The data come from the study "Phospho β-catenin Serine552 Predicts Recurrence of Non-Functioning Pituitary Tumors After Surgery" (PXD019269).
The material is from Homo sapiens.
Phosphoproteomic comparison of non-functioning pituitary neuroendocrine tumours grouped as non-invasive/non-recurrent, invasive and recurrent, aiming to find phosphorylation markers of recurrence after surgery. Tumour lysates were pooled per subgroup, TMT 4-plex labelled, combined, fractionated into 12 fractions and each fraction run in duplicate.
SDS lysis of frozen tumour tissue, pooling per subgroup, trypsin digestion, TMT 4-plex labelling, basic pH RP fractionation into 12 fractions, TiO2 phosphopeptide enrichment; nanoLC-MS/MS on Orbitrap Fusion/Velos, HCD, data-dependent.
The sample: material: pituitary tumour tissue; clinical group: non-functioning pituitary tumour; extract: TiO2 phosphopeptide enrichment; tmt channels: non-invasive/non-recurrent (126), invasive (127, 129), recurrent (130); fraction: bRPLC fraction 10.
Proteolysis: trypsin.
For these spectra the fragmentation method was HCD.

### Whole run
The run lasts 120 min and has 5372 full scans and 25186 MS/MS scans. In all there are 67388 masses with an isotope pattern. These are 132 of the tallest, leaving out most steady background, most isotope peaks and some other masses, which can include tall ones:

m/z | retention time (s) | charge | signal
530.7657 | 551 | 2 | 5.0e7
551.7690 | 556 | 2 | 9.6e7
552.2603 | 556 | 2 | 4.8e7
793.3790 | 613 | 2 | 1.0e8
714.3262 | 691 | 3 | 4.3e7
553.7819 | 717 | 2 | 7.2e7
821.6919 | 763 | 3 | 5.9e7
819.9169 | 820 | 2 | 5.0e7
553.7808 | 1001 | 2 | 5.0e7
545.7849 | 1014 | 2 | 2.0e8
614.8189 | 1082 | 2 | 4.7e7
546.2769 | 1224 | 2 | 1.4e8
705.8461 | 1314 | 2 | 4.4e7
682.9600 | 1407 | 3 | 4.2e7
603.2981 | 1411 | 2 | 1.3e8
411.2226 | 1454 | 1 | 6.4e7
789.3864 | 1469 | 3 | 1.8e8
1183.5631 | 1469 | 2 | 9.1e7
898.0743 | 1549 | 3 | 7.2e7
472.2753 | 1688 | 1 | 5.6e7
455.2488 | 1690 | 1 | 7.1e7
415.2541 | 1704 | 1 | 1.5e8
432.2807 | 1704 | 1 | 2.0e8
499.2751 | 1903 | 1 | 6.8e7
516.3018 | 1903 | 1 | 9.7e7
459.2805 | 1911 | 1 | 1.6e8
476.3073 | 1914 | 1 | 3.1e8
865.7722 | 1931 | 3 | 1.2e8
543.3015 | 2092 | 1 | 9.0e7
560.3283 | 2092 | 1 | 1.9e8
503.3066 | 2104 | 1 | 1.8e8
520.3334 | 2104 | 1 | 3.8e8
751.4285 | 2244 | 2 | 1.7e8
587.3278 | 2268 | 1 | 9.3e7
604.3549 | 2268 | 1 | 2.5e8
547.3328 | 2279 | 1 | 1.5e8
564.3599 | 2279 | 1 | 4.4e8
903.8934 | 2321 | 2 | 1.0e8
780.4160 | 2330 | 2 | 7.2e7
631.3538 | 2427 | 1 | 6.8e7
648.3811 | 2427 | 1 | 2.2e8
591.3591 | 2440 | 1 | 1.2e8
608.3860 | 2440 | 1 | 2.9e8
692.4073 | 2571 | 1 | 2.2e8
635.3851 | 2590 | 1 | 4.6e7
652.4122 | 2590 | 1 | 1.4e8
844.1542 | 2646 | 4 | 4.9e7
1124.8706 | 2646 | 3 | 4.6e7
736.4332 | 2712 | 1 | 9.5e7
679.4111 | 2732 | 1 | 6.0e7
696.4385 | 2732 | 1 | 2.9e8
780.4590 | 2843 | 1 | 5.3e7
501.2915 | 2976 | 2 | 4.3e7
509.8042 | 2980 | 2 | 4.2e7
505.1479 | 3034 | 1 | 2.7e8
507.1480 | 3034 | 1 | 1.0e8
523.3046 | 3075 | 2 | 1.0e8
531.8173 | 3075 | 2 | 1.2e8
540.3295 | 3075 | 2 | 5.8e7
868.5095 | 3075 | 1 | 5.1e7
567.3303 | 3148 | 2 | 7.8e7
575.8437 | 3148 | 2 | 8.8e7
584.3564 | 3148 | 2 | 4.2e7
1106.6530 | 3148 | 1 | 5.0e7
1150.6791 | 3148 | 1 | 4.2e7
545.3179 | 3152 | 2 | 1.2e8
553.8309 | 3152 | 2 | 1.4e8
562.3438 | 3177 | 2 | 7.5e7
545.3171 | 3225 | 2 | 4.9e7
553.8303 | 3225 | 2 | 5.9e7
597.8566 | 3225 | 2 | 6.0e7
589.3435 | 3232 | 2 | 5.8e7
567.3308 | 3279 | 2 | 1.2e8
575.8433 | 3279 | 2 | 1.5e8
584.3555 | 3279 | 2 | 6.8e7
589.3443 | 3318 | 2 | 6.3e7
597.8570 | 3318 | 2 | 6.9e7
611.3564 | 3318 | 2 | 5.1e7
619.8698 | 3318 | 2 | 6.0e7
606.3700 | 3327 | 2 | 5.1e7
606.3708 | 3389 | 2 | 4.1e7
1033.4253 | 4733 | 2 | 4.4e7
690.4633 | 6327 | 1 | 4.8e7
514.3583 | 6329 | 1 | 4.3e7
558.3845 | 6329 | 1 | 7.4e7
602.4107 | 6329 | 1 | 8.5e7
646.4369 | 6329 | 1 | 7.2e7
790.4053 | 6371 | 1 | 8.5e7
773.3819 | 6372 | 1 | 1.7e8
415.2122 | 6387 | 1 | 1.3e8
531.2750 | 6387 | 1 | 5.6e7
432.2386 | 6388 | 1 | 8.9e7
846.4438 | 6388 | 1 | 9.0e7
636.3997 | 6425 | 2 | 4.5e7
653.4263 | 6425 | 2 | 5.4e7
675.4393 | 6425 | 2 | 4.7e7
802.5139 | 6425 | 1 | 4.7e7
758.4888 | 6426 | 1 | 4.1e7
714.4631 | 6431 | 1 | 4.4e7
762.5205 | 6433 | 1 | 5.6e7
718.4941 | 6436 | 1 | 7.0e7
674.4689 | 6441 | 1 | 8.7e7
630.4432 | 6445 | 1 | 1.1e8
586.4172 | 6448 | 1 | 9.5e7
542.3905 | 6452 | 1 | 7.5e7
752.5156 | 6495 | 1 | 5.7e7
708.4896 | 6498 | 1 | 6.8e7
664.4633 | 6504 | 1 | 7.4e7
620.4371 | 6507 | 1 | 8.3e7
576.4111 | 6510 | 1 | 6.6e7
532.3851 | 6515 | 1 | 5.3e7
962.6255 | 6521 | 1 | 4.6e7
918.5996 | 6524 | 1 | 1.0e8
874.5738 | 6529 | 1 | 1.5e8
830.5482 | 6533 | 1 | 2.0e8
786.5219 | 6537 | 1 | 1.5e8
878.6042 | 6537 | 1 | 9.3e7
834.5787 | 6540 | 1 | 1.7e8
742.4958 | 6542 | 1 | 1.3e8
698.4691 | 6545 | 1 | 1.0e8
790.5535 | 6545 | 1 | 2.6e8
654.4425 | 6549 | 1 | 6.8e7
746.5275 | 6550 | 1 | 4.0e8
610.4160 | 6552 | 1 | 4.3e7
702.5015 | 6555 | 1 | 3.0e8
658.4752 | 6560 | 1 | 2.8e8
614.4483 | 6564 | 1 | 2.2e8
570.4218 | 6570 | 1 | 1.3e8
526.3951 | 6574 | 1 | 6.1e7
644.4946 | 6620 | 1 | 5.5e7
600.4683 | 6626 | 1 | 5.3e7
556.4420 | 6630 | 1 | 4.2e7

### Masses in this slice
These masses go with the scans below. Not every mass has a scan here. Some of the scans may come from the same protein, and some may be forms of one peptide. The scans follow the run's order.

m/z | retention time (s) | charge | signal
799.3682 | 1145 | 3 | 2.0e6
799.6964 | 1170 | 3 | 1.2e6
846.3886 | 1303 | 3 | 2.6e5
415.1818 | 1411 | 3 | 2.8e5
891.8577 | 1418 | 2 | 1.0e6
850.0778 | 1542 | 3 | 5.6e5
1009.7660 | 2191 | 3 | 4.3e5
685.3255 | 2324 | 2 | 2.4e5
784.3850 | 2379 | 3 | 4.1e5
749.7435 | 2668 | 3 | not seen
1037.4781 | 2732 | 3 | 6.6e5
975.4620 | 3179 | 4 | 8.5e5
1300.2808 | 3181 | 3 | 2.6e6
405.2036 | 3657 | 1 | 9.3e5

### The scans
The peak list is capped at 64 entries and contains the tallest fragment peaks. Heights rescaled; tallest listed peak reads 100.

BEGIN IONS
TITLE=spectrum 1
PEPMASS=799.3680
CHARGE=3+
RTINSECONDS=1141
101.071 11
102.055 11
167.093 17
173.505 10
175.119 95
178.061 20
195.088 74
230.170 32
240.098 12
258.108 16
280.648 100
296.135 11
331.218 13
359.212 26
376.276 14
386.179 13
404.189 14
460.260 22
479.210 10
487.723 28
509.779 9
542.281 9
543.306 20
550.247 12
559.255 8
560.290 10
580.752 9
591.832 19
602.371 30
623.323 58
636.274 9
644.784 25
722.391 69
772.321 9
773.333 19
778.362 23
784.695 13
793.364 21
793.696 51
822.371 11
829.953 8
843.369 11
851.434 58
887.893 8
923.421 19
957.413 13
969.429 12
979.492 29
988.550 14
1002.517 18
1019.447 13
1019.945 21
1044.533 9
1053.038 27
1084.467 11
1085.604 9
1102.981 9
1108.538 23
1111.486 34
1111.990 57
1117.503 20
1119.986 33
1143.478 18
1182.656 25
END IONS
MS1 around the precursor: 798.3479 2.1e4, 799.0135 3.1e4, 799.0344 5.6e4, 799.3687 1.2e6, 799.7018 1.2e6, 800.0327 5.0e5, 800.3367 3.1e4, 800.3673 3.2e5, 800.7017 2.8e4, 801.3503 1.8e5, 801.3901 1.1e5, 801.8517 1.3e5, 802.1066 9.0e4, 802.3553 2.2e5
Shortlist:
#1 (+229.16)-ETYVEQEQGENANDRNDR, 99%
Source protein: Exosome complex exonuclease RRP44 (DIS3, Q9Y2L1)
Peak assignments: 280.648 [y4 2+]; 175.119 [y1]; 722.391 [b4]; 851.434 [b5]; 623.323 [b3]; 1111.990 [b17 2+ iso1]; 793.696 [precursor-NH3 3+]; 1111.486 [b17 2+]; 230.170 [tag ion]; 979.492 [b6]; 487.723 [y8 2+]; 359.212 [b1]; 644.784 [y11 2+]; 1108.538 [b7]; 460.260 [b2]; 1019.945 [y17 2+ iso1]; 793.364 [precursor-H2O 3+]; 773.333 [y13 2+]; 1143.478 [y10-NH3]; 258.108 [internal-EQ]; 404.189 [y3]; 1019.447 [y17 2+]; 331.218 [a1]; 957.413 [y8-NH3]; 386.179 [y3-H2O]; 240.098 [internal-EQ-H2O]; 102.055 [imm. E]; 101.071 [imm. Q]; 843.369 [y7-NH3]; 560.290 [y4]; 479.210 [y8-NH3 2+]; 636.274 [y11-NH3 2+]; 542.281 [y4-H2O]; 580.752 [y10 2+]; 1102.981 [b17-NH3 2+]

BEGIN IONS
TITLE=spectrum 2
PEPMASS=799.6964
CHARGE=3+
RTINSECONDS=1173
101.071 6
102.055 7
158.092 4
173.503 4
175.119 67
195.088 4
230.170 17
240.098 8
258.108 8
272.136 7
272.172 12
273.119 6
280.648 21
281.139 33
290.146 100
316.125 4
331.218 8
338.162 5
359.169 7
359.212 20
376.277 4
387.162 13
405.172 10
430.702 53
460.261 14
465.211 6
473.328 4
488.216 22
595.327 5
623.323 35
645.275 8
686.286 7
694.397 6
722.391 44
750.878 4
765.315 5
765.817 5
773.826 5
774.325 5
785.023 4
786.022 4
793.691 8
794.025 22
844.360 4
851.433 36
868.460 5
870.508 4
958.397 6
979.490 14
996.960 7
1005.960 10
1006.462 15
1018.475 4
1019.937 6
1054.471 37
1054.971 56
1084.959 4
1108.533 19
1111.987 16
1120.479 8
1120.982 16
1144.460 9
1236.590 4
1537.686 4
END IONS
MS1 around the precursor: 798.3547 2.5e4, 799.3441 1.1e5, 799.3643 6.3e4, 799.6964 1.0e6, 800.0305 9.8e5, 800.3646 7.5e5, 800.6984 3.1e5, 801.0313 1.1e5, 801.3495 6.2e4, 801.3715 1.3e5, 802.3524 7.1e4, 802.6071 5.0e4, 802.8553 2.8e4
Relative to scan 1, this peptide measures about 0.99 Da heavier. The peaks in common include scan 1's b1, b2, b3, b4, b5, b6, b7 and y1. Moved by the same mass, divided by the ion's charge: that scan's b17 2+ to 1111.987, y3 to 405.172, y4 2+ to 281.139, y8 2+ to 488.216, y11 2+ to 645.275.
Shortlist:
#1 (+229.16)-ETYVEQEQGENANDRN(+0.98)DR, 98%
Source protein: Exosome complex exonuclease RRP44 (DIS3, Q9Y2L1)
Peak assignments: 290.146 [y2]; 175.119 [y1]; 1054.971 [b16 2+ iso1]; 722.391 [b4]; 1054.471 [b16 2+]; 851.433 [b5]; 623.323 [b3]; 281.139 [y4 2+]; 794.025 [precursor-NH3 3+]; 488.216 [y8 2+]; 359.212 [b1]; 1108.533 [b7]; 230.170 [tag ion]; 1111.987 [b17 2+]; 460.261 [b2]; 979.490 [b6]; 387.162 [y3-H2O]; 405.172 [y3]; 1144.460 [y10-NH3]; 331.218 [a1]; 240.098 [internal-EQ-H2O]; 258.108 [internal-EQ]; 793.691 [precursor-H2O 3+]; 645.275 [y11 2+]; 102.055 [imm. E]; 996.960 [b15 2+]; 272.136 [y2-H2O]; 273.119 [y2-NH3]; 694.397 [a4]; 1019.937 [y17 2+]; 101.071 [imm. Q]; 958.397 [y8-NH3]; 774.325 [y13 2+ iso1]; 765.817 [y13-NH3 2+ iso1]; 765.315 [y13-NH3 2+]; 595.327 [a3]; 773.826 [y13 2+]; 158.092 [y1-NH3]; 844.360 [y7-NH3]; 1236.590 [b8]

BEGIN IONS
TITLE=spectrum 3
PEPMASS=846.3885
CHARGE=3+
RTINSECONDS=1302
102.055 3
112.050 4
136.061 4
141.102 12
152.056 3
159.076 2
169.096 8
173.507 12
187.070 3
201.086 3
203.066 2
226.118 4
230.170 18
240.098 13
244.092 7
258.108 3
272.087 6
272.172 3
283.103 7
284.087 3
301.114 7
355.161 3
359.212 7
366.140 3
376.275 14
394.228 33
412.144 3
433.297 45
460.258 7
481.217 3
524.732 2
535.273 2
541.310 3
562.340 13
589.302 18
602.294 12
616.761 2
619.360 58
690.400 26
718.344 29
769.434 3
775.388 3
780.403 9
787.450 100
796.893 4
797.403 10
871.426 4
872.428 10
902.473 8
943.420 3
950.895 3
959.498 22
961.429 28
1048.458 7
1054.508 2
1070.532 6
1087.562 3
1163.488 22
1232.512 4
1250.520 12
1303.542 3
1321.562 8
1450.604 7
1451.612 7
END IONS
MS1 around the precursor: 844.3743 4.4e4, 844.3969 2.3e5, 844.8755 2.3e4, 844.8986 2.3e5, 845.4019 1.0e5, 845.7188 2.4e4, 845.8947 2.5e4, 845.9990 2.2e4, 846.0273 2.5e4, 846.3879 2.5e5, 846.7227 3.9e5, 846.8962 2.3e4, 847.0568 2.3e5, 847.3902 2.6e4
Shortlist:
#1 (+229.16)-ETEEQDSDSAEQGDPAGEGK(+229.16), 99%
Source protein: Tripartite motif-containing protein 16 (TRIM16, O95361)
Peak assignments: 787.450 [y6]; 619.360 [y4]; 433.297 [y2]; 394.228 [y6 2+]; 718.344 [b4]; 961.429 [b6]; 690.400 [y5]; 959.498 [y8]; 1163.488 [b8]; 230.170 [tag ion]; 589.302 [b3]; 376.275 [y1]; 240.098 [internal-EQ-H2O]; 562.340 [y3]; 1250.520 [b9]; 141.102 [internal-PA-CO]; 169.096 [internal-PA]; 902.473 [y7]; 1321.562 [b10]; 244.092 [internal-QD]; 1048.458 [b7]; 359.212 [b1]; 1451.612 [b11 iso1]; 1450.604 [b11]; 460.258 [b2]; 301.114 [internal-QGD]; 1070.532 [y9-NH3]; 226.118 [internal-PAG]; 1232.512 [b9-H2O]; 258.108 [internal-EQ]; 102.055 [imm. E]; 769.434 [y6-H2O]; 201.086 [internal-AE]; 943.420 [b6-H2O]; 187.070 [internal-GE]; 1303.542 [b10-H2O]; 355.161 [internal-PAGE]; 1087.562 [y9]; 159.076 [internal-SA]; 535.273 [y9-H2O 2+]; 203.066 [internal-DS]

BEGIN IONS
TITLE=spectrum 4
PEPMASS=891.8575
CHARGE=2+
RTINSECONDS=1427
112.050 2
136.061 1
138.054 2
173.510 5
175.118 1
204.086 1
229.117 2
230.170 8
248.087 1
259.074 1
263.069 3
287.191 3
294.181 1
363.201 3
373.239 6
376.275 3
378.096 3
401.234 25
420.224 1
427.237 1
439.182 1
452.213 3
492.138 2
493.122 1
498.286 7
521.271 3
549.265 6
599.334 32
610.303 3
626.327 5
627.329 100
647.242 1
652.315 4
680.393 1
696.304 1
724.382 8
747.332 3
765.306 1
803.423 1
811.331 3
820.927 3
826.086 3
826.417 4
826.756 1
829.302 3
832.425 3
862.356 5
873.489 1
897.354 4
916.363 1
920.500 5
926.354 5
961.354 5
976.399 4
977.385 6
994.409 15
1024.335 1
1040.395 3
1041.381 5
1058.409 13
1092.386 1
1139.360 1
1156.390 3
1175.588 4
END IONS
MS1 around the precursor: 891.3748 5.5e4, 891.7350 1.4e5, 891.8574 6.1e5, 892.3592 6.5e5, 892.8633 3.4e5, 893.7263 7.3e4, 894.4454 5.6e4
Shortlist:
#1 (+229.16)-GNPEPPVS(+79.97)GEM(+15.99)DDN, 99%
Source protein: Fibrillin-1 (FBN1, P35555)
Peak assignments: 627.329 [b4]; 599.334 [a4]; 401.234 [b2]; 1058.409 [y10-H3PO4]; 230.170 [tag ion]; 724.382 [b5]; 498.286 [b3]; 373.239 [a2]; 961.354 [y9-H3PO4]; 920.500 [b7]; 1175.588 [b10-H3PO4]; 378.096 [internal-M(+15.99)DD]; 287.191 [b1]; 263.069 [internal-M(+15.99)D]; 1156.390 [y10]; 610.303 [b4-NH3]; 492.138 [y4-H2O]; 1092.386 [y10-CH4SO]; 294.181 [internal-PPV]; 248.087 [y2]; 1139.360 [y10-NH3]; 803.423 [b6-H2O]; 647.242 [internal-PPVS(+79.97)GE]; 493.122 [y4-NH3]

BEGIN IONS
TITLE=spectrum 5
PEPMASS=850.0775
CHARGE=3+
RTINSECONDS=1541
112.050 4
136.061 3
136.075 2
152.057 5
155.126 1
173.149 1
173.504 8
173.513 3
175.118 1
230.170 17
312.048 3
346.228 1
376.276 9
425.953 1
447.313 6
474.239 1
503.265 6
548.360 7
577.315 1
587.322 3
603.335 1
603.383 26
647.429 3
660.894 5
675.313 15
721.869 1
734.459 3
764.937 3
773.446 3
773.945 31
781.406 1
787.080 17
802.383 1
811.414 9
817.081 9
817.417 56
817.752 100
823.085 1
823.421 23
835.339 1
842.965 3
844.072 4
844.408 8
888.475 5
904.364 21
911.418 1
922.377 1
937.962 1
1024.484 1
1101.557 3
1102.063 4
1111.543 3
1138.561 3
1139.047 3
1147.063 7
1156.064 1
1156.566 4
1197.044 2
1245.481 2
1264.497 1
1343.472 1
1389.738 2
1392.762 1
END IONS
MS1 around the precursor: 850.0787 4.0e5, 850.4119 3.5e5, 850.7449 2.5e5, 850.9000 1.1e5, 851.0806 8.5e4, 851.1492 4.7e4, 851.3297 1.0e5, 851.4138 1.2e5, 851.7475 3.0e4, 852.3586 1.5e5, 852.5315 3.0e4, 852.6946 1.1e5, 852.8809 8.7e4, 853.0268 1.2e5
Shortlist:
#1 (+229.16)-GSEGDC(+57.02)S(+79.97)PEDK(+229.16)NSVTAK(+229.16), 99%
Source protein: G patch domain-containing protein 8 (GPATCH8, Q9UKJ3)
Peak assignments: 817.752 [precursor-H3PO4 3+ iso1]; 817.417 [precursor-H3PO4 3+]; 773.945 [y10 2+]; 603.383 [y7 2+]; 904.364 [b7-H3PO4]; 230.170 [tag ion]; 675.313 [b5]; 376.276 [y1]; 844.408 [precursor-NH3 3+]; 548.360 [y3]; 447.313 [y2]; 503.265 [b3]; 888.475 [y12-H3PO4 2+]; 660.894 [y8 2+]; 844.072 [precursor-H2O 3+]; 734.459 [y5]; 647.429 [y4]; 764.937 [y10-H2O 2+]; 1245.481 [b10-H3PO4]; 835.339 [b6]; 1343.472 [b10]; 346.228 [a2]

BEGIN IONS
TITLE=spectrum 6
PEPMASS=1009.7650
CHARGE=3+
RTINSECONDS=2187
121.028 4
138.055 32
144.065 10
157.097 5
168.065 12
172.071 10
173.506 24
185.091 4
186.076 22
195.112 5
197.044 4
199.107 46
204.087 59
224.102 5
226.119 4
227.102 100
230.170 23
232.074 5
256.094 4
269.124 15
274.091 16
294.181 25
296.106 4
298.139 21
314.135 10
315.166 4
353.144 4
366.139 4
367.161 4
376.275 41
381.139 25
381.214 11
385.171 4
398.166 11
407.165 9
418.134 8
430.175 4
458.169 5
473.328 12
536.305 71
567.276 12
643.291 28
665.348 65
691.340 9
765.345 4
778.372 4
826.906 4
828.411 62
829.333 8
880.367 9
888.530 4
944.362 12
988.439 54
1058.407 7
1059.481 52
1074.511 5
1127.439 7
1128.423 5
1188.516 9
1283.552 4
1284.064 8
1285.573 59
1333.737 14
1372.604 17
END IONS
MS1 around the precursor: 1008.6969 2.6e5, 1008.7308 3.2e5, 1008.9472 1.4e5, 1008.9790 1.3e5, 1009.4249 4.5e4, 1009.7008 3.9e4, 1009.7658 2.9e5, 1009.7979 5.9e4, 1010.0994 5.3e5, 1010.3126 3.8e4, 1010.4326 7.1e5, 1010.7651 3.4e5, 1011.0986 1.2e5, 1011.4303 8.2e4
Shortlist:
#1 GNPEPPVSGEM(+15.99)DDNSLSPEAC(+57.02)YEC(+57.02)K(+229.16), 99%
Source protein: Fibrillin-1 (FBN1, P35555)
Peak assignments: 227.102 [internal-PE]; 536.305 [y2]; 665.348 [y3]; 828.411 [y4]; 1285.573 [y8]; 988.439 [y5]; 1059.481 [y6]; 199.107 [internal-PE-CO]; 376.275 [y1]; 643.291 [y8 2+]; 381.139 [b4-NH3]; 294.181 [internal-PPV]; 230.170 [tag ion]; 298.139 [internal-PEA]; 1372.604 [y9]; 269.124 [b3]; 567.276 [internal-PPVSGE]; 381.214 [internal-PPVS]; 398.166 [b4]; 172.071 [b2]; 314.135 [internal-SPE]; 1188.516 [y7]; 691.340 [b7]; 458.169 [internal-PEAC(+57.02)]; 195.112 [internal-PP]; 157.097 [internal-SP-CO]; 232.074 [internal-AC(+57.02)]; 185.091 [internal-SP]; 315.166 [internal-NSL]; 778.372 [b8]; 385.171 [internal-SPEA]

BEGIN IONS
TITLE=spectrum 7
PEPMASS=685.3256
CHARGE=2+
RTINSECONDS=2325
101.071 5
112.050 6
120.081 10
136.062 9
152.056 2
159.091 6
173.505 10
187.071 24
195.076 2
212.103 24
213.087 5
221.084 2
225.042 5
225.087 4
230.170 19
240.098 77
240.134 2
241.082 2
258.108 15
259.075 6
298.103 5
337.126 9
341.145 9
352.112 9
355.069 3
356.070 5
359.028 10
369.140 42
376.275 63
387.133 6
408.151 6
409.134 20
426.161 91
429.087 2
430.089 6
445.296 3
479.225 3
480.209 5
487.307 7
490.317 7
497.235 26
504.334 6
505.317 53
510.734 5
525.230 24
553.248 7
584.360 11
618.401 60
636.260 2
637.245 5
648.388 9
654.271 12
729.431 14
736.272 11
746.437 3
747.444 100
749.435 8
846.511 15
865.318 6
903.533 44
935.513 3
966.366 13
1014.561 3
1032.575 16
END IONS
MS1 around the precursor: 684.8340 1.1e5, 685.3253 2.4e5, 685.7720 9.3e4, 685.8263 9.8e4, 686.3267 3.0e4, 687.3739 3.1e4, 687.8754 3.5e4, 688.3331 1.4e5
Shortlist:
#1 (+42.01)-S(+79.97)QEGVELEK(+229.16), 99%
Source protein: Shiftless antiviral inhibitor of ribosomal frameshifting protein (SHFL, Q9NUL5)
Peak assignments: 747.444 [y4]; 426.161 [b4-H3PO4]; 240.098 [b2-H3PO4]; 376.275 [y1]; 618.401 [y3]; 505.317 [y2]; 903.533 [y6]; 369.140 [b3-H3PO4]; 187.071 [internal-EG]; 525.230 [b5-H3PO4]; 230.170 [tag ion]; 1032.575 [y7]; 846.511 [y5]; 258.108 [internal-QE]; 729.431 [y4-H2O]; 654.271 [b6-H3PO4]; 487.307 [y2-H2O]; 101.071 [imm. Q]; 1014.561 [y7-H2O]

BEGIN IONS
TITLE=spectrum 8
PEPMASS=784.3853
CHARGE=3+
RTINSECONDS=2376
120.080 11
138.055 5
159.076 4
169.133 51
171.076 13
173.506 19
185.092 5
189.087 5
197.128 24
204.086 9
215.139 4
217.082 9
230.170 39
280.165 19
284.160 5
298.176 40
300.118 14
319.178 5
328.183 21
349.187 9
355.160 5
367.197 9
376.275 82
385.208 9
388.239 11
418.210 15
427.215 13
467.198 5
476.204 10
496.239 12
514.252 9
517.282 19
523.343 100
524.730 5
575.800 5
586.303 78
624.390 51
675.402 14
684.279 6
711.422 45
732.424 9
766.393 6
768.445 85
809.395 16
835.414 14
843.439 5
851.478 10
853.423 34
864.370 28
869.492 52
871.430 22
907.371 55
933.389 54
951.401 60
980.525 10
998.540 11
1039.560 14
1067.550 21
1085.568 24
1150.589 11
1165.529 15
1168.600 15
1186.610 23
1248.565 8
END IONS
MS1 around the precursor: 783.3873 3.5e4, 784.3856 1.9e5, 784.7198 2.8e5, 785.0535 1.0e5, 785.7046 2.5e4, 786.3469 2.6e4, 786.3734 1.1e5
Shortlist:
#1 (+229.16)-SAES(+79.97)PTSPVTSETGSTFK(+229.16), 99%
Source protein: A-kinase anchor protein 12 (AKAP12, Q02952)
Peak assignments: 523.343 [y2]; 768.445 [y5]; 376.275 [y1]; 586.303 [b4-H3PO4]; 951.401 [b7-H2O]; 869.492 [y6]; 169.133 [internal-PV-CO]; 624.390 [y3]; 711.422 [y4]; 298.176 [internal-PVT]; 230.170 [tag ion]; 864.370 [b6-H2O]; 197.128 [internal-PV]; 1085.568 [y8]; 1186.610 [y9]; 871.430 [b7-H3PO4]; 1067.550 [b9-H3PO4]; 280.165 [internal-PVT-H2O]; 517.282 [b3]; 1168.600 [b10-H3PO4]; 1165.529 [b9]; 171.076 [internal-TS-H2O]; 998.540 [y7]; 388.239 [b2]; 120.080 [imm. F]; 851.478 [y6-H2O]; 980.525 [y7-H2O]; 514.252 [internal-PVTSE]; 385.208 [internal-TSPV]; 217.082 [internal-SE]; 1248.565 [b10-H2O]; 684.279 [b4]; 284.160 [internal-SPV]; 185.092 [internal-SP]; 189.087 [internal-TS]; 159.076 [internal-TG]

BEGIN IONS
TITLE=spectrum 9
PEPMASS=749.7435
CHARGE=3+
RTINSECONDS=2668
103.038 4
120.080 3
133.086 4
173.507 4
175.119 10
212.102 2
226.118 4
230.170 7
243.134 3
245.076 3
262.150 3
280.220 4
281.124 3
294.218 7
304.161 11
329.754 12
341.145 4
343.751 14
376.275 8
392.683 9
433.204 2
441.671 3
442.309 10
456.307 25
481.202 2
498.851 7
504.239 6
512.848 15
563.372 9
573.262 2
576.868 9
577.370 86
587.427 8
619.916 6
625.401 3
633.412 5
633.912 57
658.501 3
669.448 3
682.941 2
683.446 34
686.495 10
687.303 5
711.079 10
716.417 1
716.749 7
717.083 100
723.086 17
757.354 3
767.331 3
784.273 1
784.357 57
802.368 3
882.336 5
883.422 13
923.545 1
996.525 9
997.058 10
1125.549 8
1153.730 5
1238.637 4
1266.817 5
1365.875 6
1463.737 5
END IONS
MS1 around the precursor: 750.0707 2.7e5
Shortlist: unassigned

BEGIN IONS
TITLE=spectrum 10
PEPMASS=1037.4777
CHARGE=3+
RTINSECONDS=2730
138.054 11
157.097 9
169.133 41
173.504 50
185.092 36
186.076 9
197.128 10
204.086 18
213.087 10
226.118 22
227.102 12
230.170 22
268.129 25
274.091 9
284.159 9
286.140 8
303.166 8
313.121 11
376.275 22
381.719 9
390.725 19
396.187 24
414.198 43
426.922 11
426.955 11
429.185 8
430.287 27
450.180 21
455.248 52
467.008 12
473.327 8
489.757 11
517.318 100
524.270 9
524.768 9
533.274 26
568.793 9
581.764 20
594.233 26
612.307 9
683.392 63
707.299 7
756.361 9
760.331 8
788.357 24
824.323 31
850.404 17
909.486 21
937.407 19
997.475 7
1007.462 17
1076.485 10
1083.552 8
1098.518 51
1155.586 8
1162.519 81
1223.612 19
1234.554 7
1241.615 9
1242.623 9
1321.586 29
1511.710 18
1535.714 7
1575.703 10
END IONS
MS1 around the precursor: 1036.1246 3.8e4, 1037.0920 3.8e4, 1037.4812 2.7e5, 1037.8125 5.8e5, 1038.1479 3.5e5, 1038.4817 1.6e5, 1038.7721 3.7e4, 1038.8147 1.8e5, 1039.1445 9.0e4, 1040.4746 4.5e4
Shortlist:
#1 (+229.16)-SLSPS(+79.97)PESSASPVPSTQPQLTEGSHFM(+15.99), 98%
Source protein: Pleckstrin homology domain-containing family A member 5 (PLEKHA5, Q9HAU0)
Peak assignments: 517.318 [b3]; 1162.519 [y10]; 683.392 [b5-H3PO4]; 1098.518 [y10-CH4SO]; 414.198 [internal-PSTQ]; 169.133 [internal-PV-CO]; 185.092 [internal-SP]; 824.323 [y7]; 1321.586 [b11-H2O]; 430.287 [b2]; 594.233 [y5]; 268.129 [internal-PST-H2O]; 788.357 [y14 2+]; 230.170 [tag ion]; 226.118 [internal-QP]; 909.486 [b7-H3PO4]; 450.180 [y3]; 581.764 [y10 2+]; 937.407 [y8]; 1511.710 [y14-CH4SO]; 1007.462 [b7]; 227.102 [internal-PE]; 313.121 [y2]; 1575.703 [y14]; 1076.485 [b8-H2O]; 197.128 [internal-PV]; 157.097 [internal-SP-CO]; 284.159 [internal-SPV]; 756.361 [y14-CH4SO 2+]; 1242.623 [b11-H3PO4 iso1]; 1241.615 [b11-H3PO4]; 429.185 [internal-GSHF]; 286.140 [internal-PST]; 1083.552 [b9-H3PO4]; 1535.714 [b13]; 1234.554 [b10-H2O]

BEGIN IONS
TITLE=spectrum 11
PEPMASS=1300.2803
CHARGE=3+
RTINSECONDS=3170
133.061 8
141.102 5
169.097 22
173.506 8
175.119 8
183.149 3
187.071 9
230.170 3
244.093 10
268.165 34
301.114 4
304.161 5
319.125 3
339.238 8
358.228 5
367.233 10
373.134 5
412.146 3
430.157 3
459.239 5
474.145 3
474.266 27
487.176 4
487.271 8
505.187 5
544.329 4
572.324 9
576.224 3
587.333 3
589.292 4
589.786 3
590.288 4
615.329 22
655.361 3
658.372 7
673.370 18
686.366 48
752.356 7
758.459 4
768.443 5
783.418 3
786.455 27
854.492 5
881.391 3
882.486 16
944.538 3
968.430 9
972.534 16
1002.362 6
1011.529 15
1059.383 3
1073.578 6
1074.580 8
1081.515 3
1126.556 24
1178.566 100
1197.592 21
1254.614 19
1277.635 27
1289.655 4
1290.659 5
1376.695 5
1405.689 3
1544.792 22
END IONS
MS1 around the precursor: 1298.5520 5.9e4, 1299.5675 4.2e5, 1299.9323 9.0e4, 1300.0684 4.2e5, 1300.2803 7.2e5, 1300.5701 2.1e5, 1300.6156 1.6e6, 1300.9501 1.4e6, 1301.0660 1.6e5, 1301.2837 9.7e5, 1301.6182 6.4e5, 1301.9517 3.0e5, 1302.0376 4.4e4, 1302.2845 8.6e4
Shortlist:
#1 (+229.16)-QEQAPVEDAGPTGANEDDSDVPAVVPLSEYDAVER, 99%
Source protein: A-kinase anchor protein 12 (AKAP12, Q02952)
Peak assignments: 1178.566 [y10]; 686.366 [b4]; 268.165 [internal-APV]; 474.266 [y4]; 1277.635 [y11]; 1126.556 [b8]; 615.329 [b3]; 169.097 [internal-AP]; 1544.792 [y14]; 1197.592 [b9]; 1254.614 [b10]; 882.486 [b6]; 1011.529 [b7]; 367.233 [internal-VPAV]; 244.093 [internal-NE]; 187.071 [internal-DA]; 968.430 [y8]; 487.271 [b2]; 175.119 [y1]; 752.356 [y6]; 658.372 [a4]; 373.134 [internal-EDAG]; 141.102 [internal-AP-CO]; 1376.695 [y12]; 358.228 [b1]; 854.492 [a6]; 304.161 [y2]; 590.288 [y10 2+ iso1]; 589.292 [y5]; 881.391 [y7]; 474.145 [internal-NEDD]; 430.157 [internal-ANED]; 589.786 [y10 2+]; 783.418 [b5]; 1081.515 [y9]; 587.333 [a3]; 230.170 [tag ion]

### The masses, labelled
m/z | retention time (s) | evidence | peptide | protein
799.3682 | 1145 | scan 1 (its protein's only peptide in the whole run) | (+229.16)-ETYVEQEQGENANDRNDR | DIS3 (rests on one peptide)
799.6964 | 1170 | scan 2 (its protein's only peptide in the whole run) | (+229.16)-ETYVEQEQGENANDRN(+0.98)DR | DIS3 (rests on one peptide)
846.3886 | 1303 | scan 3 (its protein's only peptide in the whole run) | (+229.16)-ETEEQDSDSAEQGDPAGEGK(+229.16) | TRIM16 (rests on one peptide)
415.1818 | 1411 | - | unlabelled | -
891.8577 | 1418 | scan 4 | (+229.16)-GNPEPPVS(+79.97)GEM(+15.99)DDN | FBN1
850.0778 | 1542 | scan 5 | (+229.16)-GSEGDC(+57.02)S(+79.97)PEDK(+229.16)NSVTAK(+229.16) | GPATCH8
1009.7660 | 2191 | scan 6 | GNPEPPVSGEM(+15.99)DDNSLSPEAC(+57.02)YEC(+57.02)K(+229.16) | FBN1
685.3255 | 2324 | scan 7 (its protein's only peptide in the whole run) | (+42.01)-S(+79.97)QEGVELEK(+229.16) | SHFL (rests on one peptide)
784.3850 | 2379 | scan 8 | (+229.16)-SAES(+79.97)PTSPVTSETGSTFK(+229.16) | AKAP12
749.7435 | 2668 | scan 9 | unlabelled | -
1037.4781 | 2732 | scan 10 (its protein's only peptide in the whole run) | (+229.16)-SLSPS(+79.97)PESSASPVPSTQPQLTEGSHFM(+15.99) | PLEKHA5 (rests on one peptide)
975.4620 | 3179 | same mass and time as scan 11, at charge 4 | (+229.16)-QEQAPVEDAGPTGANEDDSDVPAVVPLSEYDAVER | AKAP12
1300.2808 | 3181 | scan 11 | (+229.16)-QEQAPVEDAGPTGANEDDSDVPAVVPLSEYDAVER | AKAP12
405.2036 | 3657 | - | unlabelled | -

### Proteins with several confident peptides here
- Scans 4 and 6: 2 peptides of Fibrillin-1 (FBN1, P35555). These scans cover residues 2695-2719 of its 2871 residues.
- Scans 8 and 11: 2 peptides of A-kinase anchor protein 12 (AKAP12, Q02952). These scans cover residues 280-297 and 823-857 of its 1782 residues.